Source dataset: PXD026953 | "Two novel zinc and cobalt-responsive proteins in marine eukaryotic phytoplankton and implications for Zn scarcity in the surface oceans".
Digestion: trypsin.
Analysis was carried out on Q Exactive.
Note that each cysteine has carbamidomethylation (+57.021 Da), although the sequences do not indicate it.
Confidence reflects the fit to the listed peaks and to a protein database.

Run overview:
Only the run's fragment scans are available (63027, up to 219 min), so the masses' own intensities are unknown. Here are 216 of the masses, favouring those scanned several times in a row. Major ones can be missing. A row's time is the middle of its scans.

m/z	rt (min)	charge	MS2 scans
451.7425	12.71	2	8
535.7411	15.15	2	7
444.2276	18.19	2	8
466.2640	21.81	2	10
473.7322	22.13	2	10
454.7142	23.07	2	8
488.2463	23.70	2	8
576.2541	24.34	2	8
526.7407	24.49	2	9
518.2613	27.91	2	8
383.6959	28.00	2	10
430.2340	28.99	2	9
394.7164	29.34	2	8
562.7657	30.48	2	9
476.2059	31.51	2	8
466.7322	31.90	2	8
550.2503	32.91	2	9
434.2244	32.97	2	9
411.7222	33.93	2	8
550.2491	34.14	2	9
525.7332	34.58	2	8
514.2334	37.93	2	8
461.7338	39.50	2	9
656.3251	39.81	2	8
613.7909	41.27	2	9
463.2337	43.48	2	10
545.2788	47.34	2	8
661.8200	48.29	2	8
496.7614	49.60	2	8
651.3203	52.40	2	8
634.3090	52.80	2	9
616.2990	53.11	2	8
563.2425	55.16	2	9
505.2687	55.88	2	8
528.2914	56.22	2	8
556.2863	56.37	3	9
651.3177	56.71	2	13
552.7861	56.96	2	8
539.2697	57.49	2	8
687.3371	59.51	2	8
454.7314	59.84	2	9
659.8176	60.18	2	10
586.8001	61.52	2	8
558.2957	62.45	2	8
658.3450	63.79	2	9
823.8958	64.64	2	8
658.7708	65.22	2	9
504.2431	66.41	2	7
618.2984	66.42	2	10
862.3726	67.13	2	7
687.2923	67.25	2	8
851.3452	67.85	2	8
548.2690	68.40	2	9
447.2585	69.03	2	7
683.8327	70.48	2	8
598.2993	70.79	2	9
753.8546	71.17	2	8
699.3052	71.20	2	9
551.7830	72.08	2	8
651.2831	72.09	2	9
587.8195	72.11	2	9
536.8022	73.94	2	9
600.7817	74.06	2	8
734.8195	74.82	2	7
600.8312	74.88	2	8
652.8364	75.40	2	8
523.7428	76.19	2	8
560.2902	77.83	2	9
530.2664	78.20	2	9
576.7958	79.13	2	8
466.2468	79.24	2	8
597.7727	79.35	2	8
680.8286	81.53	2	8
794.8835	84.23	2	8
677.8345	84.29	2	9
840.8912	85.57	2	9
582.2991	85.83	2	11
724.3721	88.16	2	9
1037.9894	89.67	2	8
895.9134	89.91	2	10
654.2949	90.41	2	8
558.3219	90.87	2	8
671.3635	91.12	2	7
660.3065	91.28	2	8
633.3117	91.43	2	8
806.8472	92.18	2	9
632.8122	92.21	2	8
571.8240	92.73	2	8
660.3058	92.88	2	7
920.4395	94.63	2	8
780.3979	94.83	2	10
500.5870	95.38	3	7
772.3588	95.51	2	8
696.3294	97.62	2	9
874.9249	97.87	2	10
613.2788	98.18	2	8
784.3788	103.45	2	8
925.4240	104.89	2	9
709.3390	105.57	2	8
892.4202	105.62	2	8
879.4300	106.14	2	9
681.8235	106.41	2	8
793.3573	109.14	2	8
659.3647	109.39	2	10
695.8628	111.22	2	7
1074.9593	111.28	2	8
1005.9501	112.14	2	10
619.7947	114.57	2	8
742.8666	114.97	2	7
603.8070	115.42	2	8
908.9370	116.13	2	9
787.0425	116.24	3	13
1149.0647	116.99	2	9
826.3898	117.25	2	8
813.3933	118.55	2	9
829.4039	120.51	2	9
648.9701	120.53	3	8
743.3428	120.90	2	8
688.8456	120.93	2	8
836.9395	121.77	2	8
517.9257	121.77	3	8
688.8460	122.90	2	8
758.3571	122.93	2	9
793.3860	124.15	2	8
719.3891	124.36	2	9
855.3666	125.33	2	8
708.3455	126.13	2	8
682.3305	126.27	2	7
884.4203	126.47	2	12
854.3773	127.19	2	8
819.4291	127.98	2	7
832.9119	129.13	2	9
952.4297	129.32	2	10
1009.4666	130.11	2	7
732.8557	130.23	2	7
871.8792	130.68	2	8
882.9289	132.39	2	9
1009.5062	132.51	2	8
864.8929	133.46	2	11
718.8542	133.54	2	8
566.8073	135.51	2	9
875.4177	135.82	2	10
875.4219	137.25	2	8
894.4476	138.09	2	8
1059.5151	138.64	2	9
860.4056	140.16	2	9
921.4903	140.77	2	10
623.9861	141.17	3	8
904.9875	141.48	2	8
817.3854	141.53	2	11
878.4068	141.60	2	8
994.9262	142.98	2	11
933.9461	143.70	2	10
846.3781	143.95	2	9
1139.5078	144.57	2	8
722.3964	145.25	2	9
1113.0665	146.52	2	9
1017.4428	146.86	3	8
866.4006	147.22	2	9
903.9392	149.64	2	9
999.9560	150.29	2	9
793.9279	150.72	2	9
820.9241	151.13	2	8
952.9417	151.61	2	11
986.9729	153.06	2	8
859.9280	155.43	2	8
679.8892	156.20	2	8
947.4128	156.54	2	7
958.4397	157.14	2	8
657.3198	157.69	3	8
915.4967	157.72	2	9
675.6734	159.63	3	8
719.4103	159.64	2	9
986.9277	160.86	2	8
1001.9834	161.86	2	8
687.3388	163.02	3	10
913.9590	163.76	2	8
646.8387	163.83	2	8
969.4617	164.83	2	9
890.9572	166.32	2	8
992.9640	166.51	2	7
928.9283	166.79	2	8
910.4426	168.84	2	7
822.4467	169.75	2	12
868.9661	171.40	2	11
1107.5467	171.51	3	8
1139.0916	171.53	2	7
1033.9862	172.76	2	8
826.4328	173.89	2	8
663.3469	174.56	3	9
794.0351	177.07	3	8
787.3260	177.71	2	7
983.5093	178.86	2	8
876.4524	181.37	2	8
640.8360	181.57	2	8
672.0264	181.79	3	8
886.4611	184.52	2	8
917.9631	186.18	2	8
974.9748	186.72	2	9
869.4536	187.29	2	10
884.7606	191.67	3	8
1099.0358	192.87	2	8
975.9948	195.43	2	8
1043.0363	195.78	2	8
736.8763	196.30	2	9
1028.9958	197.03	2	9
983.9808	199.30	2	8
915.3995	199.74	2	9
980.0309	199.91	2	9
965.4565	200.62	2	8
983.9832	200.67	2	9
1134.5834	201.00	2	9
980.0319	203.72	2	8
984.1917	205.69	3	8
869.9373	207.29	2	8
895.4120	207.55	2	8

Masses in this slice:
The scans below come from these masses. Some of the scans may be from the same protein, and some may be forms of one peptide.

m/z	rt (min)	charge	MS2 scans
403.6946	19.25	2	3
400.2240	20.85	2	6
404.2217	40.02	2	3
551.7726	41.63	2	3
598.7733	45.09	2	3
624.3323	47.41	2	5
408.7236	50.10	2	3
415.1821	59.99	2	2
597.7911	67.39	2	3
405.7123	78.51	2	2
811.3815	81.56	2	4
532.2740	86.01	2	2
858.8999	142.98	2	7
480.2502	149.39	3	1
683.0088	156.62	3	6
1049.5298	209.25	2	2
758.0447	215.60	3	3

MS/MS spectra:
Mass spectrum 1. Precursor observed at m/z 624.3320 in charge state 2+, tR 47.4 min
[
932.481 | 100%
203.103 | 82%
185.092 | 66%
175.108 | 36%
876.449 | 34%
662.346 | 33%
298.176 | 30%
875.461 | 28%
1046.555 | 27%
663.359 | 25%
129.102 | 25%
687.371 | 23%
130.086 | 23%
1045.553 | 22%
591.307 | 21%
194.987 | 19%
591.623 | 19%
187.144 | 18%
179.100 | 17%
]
Identified fragments: y6 591.307, y7 662.346, y10 875.461, y11 932.481, y12 1045.553, b2 203.103, y1-H2O 129.102, y1-NH3 130.086, b2-H2O 185.092, b3-H2O 298.176, a2 175.108, y12 13C 1046.555
Interpretation: TTLGGGVATTGGQK
Confidence: 0.90
Source protein: Uncharacterized protein (THAPSDRAFT_24710, B8CBQ8, Thalassiosira pseudonana)

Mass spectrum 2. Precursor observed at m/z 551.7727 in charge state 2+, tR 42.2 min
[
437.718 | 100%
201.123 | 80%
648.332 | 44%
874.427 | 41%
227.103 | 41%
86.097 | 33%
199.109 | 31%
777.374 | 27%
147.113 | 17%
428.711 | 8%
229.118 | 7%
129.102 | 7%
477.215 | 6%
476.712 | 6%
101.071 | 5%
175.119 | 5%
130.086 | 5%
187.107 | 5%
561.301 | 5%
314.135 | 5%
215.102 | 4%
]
Identified fragments: y1 147.113, y6 561.301, y7 648.332, y8 777.374, y9 874.427, y9++ 437.718, b2 229.118, y1-H2O 129.102, y1-NH3 130.086, y9-H2O++ 428.711, a2 201.123, internal-PE-CO 199.109, internal-PE 227.103, internal-PES 314.135, immonium L/I 86.097
Interpretation: DLPESSNGGVK
Confidence: 0.99
Source protein: V-type h-ATPase subunit (THAPSDRAFT_29117, B8C6R8, Thalassiosira pseudonana)

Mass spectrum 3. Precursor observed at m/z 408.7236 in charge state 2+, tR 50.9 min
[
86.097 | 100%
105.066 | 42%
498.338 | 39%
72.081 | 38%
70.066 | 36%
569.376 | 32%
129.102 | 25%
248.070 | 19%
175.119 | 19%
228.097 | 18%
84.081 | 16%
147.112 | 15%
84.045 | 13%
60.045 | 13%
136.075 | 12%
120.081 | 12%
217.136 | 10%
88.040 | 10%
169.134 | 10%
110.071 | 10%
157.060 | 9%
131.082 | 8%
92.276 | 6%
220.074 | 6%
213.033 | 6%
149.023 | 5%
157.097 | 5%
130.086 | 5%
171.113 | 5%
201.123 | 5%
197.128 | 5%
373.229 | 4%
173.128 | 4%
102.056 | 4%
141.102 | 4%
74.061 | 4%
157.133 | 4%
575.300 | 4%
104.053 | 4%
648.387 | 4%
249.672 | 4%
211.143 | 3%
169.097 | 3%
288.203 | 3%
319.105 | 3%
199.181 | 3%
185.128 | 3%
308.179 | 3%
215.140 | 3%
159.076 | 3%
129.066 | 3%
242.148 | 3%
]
Identified fragments: y1 175.119, y2 288.203, y4 498.338, y4++ 249.672, y5 569.376, b2 248.070, b3 319.105, a1 60.045, a2 220.074, internal-AP-CO 141.102, internal-AP 169.097, internal-PI 211.143, immonium P 70.066, immonium L/I 86.097
Interpretation: SCAPIIR
Confidence: 0.90
Source protein: Dihydrolipoamide acetyltransferase component of pyruvate dehydrogenase complex (LAT2, B8BUM6, Thalassiosira pseudonana)

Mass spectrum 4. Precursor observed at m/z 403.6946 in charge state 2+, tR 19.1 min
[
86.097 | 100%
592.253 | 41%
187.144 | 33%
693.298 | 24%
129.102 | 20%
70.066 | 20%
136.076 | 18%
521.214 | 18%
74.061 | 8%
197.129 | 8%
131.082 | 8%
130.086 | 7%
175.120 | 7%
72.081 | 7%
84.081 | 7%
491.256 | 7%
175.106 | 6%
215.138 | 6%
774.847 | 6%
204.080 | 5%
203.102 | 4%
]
Identified fragments: y1 175.120, y4 521.214, y5 592.253, y6 693.298, b2 215.138, b2-H2O 197.129, a2 187.144, immonium T 74.061, immonium L/I 86.097
Interpretation: LTACEGR
Confidence: 0.99
Source protein: V-type h-ATPase subunit (THAPSDRAFT_29117, B8C6R8, Thalassiosira pseudonana)

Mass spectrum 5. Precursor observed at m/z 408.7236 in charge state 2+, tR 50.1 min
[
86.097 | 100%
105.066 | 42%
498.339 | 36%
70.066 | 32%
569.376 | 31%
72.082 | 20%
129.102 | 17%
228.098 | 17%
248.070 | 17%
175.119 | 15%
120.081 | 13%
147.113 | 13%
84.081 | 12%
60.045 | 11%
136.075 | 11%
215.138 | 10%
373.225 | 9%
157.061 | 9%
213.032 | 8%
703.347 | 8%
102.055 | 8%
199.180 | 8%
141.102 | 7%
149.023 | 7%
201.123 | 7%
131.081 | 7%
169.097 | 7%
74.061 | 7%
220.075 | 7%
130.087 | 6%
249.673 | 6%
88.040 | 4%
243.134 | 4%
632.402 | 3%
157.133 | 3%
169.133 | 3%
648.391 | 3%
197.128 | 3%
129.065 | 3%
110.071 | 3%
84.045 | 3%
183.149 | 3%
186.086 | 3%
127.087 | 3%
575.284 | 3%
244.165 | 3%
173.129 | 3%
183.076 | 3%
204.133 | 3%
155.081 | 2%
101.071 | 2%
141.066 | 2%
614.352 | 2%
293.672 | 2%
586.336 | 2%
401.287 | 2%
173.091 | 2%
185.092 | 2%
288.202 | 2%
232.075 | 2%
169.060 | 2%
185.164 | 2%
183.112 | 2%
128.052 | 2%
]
The same precursor as scan 3. Recurring here: that scan's b2, y1, y2, y4, y4++ and y5.
Identified fragments: y1 175.119, y2 288.202, y3 401.287, y4 498.339, y4++ 249.673, y5 569.376, b2 248.070, a1 60.045, a2 220.075, internal-AP-CO 141.102, internal-AP 169.097, internal-CA 232.075, immonium P 70.066, immonium L/I 86.097
Interpretation: SCAPIIR
Confidence: 0.99
Source protein: Dihydrolipoamide acetyltransferase component of pyruvate dehydrogenase complex (LAT2, B8BUM6, Thalassiosira pseudonana)

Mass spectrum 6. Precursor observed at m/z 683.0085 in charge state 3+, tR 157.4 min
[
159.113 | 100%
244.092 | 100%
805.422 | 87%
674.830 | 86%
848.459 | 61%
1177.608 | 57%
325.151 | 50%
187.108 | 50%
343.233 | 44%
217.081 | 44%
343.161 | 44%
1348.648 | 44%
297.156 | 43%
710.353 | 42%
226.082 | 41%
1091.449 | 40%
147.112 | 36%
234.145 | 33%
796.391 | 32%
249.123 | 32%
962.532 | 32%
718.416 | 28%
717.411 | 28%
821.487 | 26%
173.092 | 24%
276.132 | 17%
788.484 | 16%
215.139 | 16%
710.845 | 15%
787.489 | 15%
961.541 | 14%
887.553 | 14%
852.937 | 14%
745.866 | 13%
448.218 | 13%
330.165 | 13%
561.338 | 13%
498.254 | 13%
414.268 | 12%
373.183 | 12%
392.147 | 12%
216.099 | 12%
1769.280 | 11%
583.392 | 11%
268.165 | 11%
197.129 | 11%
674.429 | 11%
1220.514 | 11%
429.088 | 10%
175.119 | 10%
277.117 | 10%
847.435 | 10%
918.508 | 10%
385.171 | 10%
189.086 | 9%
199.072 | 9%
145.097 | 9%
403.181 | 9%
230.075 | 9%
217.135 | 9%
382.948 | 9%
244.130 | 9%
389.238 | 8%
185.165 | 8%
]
Identified fragments: y1 147.112, y2 234.145, y7 847.435, y11 1348.648, y11++ 674.830, y12++ 710.353, y13++ 745.866, y14++ 796.391, y15++ 852.937, b2 244.092, b3 343.161, b2-H2O 226.082, b3-H2O 325.151, b13-H2O++ 710.845, a2 216.099, internal-TAA 244.130
Interpretation: ENVLTAAPFQEHTDFLSK
Confidence: 0.99
Source protein: Small ribosomal subunit protein uS5 (RS2, B8C8V8, Thalassiosira pseudonana)

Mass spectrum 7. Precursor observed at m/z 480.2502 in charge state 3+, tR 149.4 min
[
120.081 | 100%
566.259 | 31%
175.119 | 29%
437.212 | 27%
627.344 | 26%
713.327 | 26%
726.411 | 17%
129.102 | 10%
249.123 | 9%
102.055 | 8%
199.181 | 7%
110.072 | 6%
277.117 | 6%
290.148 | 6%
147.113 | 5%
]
Identified fragments: y1 175.119, y2 290.148, y3 437.212, y4 566.259, y5 713.327, b6 627.344, b7 726.411, internal-FE-CO 249.123, internal-FE 277.117, immonium E 102.055, immonium F 120.081
Interpretation: KAQLGEVFEFDR
Confidence: 0.99
Source protein: Photosystem II CP47 reaction center protein (psbB, A0T0P5, Thalassiosira pseudonana)

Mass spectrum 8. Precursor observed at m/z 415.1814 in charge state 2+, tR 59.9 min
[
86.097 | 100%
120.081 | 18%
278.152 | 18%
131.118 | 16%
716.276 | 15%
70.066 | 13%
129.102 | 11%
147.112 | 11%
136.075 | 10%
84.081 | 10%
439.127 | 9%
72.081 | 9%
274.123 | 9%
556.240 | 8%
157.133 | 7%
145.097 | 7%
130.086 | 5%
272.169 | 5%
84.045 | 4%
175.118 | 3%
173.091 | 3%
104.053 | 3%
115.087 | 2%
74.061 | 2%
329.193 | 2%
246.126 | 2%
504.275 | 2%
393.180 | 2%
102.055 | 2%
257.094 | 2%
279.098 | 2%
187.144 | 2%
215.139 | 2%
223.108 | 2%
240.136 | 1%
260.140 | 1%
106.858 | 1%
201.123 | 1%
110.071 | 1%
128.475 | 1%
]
Identified fragments: no assignments
Interpretation: no reliable match

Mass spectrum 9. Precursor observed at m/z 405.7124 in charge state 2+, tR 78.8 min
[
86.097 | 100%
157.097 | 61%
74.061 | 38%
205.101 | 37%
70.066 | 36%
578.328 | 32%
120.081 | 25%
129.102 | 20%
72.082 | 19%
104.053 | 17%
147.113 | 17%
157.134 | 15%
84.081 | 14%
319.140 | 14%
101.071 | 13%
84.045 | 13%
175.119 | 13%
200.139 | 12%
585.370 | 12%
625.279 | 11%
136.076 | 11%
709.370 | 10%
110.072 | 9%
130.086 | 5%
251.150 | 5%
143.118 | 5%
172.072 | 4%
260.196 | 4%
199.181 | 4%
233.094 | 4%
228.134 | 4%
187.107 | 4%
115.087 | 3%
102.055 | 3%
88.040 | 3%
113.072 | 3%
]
Identified fragments: y1 147.113, y2 260.196, y5 578.328, y6 709.370, b2 233.094, y1-H2O 129.102, y1-NH3 130.086, a1 74.061, a2 205.101, internal-GN 172.072, internal-GNF 319.140, immonium K-NH3 84.081, immonium L/I 86.097, immonium M 104.053, immonium F 120.081
Interpretation: TMGNFIK
Confidence: 0.90
Source protein: Small ribosomal subunit protein uS5 (RS2, B8C8V8, Thalassiosira pseudonana)

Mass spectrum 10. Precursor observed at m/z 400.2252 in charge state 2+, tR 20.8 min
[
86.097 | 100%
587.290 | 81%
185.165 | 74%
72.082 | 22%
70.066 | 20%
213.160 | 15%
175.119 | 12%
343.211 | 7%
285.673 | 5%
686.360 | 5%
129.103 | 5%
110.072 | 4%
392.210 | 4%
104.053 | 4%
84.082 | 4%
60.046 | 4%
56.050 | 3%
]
Identified fragments: y1 175.119, y7 587.290, y8 686.360, b2 213.160, a2 185.165, immonium S 60.046, immonium P 70.066, immonium V 72.082, immonium L/I 86.097
Interpretation: IVGSGPGGR
Confidence: 0.90
Source protein: Dihydrolipoamide acetyltransferase component of pyruvate dehydrogenase complex (LAT2, B8BUM6, Thalassiosira pseudonana)

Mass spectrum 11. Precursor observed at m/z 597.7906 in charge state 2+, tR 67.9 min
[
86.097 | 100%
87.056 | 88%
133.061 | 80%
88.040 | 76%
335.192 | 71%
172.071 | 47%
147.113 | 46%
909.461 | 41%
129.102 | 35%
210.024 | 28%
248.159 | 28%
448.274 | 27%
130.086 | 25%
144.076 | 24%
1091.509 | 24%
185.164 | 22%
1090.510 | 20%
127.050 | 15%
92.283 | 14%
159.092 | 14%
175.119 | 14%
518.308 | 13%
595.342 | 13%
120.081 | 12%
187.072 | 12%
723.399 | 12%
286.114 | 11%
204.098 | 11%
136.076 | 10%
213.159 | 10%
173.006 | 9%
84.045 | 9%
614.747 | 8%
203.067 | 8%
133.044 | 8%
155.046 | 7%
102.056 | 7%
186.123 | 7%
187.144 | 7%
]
Identified fragments: y1 147.113, y2 248.159, y3 335.192, y4 448.274, y5 595.342, y6 723.399, y8 909.461, b2 172.071, b3 286.114, y1-H2O 129.102, y1-NH3 130.086, b2-NH3 155.046, a1 87.056, a2 144.076, internal-GE 187.072, immonium E-H2O 84.045, immonium L/I 86.097, immonium E 102.056, immonium F 120.081
Interpretation: NGNGEQFLSTK
Confidence: 0.99
Source protein: Uncharacterized protein (THAPSDRAFT_24710, B8CBQ8, Thalassiosira pseudonana)

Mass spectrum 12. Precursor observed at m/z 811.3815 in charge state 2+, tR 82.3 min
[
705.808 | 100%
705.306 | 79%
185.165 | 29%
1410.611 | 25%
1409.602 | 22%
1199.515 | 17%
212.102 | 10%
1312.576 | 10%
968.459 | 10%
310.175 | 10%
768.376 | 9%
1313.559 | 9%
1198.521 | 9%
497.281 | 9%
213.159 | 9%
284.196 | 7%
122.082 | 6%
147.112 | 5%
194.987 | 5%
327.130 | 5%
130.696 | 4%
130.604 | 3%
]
Identified fragments: y1 147.112, y2 310.175, y6 768.376, y8 968.459, y10 1198.521, y12 1409.602, y12++ 705.306, b2 213.159, b11 1199.515, b12 1312.576, a2 185.165, internal-PN 212.102, internal-PND 327.130, y12++ 13C 705.808, y12 13C 1410.611
Interpretation: IVPNDDAESEEIYK
Confidence: 0.99
Source protein: Dihydrolipoamide acetyltransferase component of pyruvate dehydrogenase complex (LAT2, B8BUM6, Thalassiosira pseudonana)

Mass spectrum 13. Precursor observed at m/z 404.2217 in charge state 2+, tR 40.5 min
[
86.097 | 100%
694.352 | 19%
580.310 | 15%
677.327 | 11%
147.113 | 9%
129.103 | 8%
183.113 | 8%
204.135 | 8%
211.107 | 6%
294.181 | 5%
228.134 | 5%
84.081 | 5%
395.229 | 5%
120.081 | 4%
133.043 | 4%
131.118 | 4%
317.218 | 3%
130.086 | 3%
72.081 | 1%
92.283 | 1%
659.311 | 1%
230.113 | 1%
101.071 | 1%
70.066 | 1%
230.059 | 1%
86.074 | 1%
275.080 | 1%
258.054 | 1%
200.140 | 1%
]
Identified fragments: y1 147.113, y2 294.181, y3 395.229, y5 580.310, y6 694.352, b2 228.134, y1-H2O 129.103, y1-NH3 130.086, y6-NH3 677.327, b2-NH3 211.107, a2 200.140, internal-QT 230.113, immonium K-NH3 84.081, immonium L/I 86.097, immonium Q 101.071, immonium F 120.081
Interpretation: LNGQTFK
Confidence: 0.90
Source protein: Photosystem II CP47 reaction center protein (psbB, A0T0P5, Thalassiosira pseudonana)

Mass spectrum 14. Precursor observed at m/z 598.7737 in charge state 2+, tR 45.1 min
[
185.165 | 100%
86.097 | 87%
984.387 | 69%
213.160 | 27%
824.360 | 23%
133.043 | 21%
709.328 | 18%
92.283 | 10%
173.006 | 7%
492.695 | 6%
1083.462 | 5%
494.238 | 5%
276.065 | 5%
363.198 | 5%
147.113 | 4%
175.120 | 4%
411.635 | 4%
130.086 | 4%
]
Identified fragments: y1 175.120, y3 363.198, y4 494.238, y6 709.328, y7 824.360, y8 984.387, y8++ 492.695, y9 1083.462, b2 213.160, a2 185.165, internal-CD 276.065, immonium L/I 86.097, immonium C(cam) 133.043
Interpretation: IVCDNTMTSR
Confidence: 0.99
Source protein: V-type h-ATPase subunit (THAPSDRAFT_29117, B8C6R8, Thalassiosira pseudonana)

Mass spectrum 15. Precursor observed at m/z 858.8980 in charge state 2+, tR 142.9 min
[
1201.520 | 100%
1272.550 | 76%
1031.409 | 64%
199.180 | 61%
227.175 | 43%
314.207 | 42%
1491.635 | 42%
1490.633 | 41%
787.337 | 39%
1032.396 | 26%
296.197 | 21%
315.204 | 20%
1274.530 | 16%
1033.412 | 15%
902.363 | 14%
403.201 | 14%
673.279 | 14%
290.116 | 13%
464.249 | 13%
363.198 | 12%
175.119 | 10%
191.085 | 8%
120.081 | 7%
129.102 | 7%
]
Identified fragments: y1 175.119, y3 363.198, y4 464.249, y6 787.337, y7 902.363, y8 1031.409, y10 1201.520, y11 1272.550, y13 1490.633, b2 227.175, b3 314.207, b3-H2O 296.197, a2 199.180, internal-SMA 290.116, internal-LSMA 403.201, y13 13C 1491.635
Interpretation: LLSMAGIEDCYTSTR
Confidence: 0.99
Source protein: Small ribosomal subunit protein uS5 (RS2, B8C8V8, Thalassiosira pseudonana)

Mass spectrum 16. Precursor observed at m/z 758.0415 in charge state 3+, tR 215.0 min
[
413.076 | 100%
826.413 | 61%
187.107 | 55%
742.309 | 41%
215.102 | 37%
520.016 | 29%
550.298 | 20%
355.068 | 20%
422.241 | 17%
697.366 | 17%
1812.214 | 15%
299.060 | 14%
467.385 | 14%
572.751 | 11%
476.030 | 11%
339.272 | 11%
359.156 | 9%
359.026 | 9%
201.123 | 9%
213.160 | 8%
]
Identified fragments: y3 422.241, y5 550.298, y6 697.366, y7 826.413, b2 215.102, a2 187.107, internal-VT 201.123, internal-TEQ 359.156
Interpretation: DVFTGIGAEVTEQVEFGAFQK
Confidence: 0.90
Source protein: Photosystem II CP47 reaction center protein (psbB, A0T0P5, Thalassiosira pseudonana)

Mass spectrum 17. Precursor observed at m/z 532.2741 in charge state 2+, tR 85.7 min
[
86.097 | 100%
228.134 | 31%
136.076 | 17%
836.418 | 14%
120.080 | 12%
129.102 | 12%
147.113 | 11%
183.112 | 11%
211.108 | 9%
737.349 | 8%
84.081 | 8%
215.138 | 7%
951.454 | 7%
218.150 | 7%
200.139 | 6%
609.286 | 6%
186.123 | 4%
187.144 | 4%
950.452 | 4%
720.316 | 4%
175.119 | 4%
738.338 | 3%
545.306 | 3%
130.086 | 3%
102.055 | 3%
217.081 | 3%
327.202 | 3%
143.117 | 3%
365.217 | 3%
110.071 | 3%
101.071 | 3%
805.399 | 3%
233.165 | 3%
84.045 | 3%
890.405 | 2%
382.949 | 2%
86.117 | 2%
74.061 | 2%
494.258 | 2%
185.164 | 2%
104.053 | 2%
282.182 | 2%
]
Identified fragments: y1 147.113, y2 218.150, y3 365.217, y4 494.258, y5 609.286, y6 737.349, y7 836.418, y8 950.452, b2 228.134, b3 327.202, y1-H2O 129.102, y1-NH3 130.086, y6-NH3 720.316, b2-NH3 211.108, a2 200.139, immonium E-H2O 84.045, immonium K-NH3 84.081, immonium L/I 86.097, immonium Q 101.071, immonium E 102.055, immonium F 120.080
Interpretation: LNVQDEFAK
Confidence: 0.99
Source protein: V-type h-ATPase subunit (THAPSDRAFT_29117, B8C6R8, Thalassiosira pseudonana)

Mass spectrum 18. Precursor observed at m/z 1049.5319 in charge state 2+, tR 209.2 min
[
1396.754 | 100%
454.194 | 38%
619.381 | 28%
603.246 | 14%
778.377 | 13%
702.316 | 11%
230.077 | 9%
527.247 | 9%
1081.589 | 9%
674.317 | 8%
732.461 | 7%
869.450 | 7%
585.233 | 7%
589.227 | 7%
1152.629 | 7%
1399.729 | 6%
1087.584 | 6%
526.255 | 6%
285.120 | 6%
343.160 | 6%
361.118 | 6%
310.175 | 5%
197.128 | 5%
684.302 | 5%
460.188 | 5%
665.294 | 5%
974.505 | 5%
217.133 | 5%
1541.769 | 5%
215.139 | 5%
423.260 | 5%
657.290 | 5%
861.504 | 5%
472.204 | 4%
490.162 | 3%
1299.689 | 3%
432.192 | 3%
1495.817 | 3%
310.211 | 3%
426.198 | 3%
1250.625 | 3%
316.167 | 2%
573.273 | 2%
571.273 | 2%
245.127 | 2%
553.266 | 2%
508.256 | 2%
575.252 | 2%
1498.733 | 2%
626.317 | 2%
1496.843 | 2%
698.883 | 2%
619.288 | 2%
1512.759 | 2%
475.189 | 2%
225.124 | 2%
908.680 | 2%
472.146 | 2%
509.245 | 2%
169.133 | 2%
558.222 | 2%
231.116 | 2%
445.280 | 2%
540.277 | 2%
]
Identified fragments: no assignments
Interpretation: unassigned

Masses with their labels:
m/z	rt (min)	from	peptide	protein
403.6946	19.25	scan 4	LTACEGR	V-type h-ATPase subunit (B8C6R8)
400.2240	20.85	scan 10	IVGSGPGGR	LAT2
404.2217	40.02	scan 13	LNGQTFK	psbB
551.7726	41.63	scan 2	DLPESSNGGVK	V-type h-ATPase subunit (B8C6R8)
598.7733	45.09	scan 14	IVCDNTMTSR	V-type h-ATPase subunit (B8C6R8)
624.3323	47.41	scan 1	TTLGGGVATTGGQK	Uncharacterized protein (B8CBQ8)
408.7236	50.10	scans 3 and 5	SCAPIIR	LAT2
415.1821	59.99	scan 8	unknown	-
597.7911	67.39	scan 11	NGNGEQFLSTK	Uncharacterized protein (B8CBQ8)
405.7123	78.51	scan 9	TMGNFIK	RS2
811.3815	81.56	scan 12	IVPNDDAESEEIYK	LAT2
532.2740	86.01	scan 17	LNVQDEFAK	V-type h-ATPase subunit (B8C6R8)
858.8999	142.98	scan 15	LLSMAGIEDCYTSTR	RS2
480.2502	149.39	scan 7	KAQLGEVFEFDR	psbB
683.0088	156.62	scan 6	ENVLTAAPFQEHTDFLSK	RS2
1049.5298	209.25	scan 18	unknown	-
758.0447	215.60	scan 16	DVFTGIGAEVTEQVEFGAFQK	psbB

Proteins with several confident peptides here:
- Scans 1 and 11: 2 peptides of Uncharacterized protein (THAPSDRAFT_24710, B8CBQ8, Thalassiosira pseudonana). These scans cover residues 85-95 and 373-386 of its 426 residues.
- Scans 2, 4, 14 and 17: 4 peptides of V-type h-ATPase subunit (THAPSDRAFT_29117, B8C6R8, Thalassiosira pseudonana). These scans cover residues 37-45 and 165-192 of its 212 residues.
- Scans 3, 5, 10 and 12: 3 peptides of Dihydrolipoamide acetyltransferase component of pyruvate dehydrogenase complex (LAT2, B8BUM6, Thalassiosira pseudonana). These scans cover residues 212-220, 433-439 and 455-468 of its 508 residues.
- Scans 6, 9 and 15: 3 peptides of Small ribosomal subunit protein uS5 (RS2, B8C8V8, Thalassiosira pseudonana). These scans cover residues 196-210, 215-221 and 241-258 of its 262 residues.
- Scans 7, 13 and 16: 3 peptides of Photosystem II CP47 reaction center protein (psbB, A0T0P5, Thalassiosira pseudonana). These scans cover residues 406-412, 423-434 and 477-497 of its 509 residues.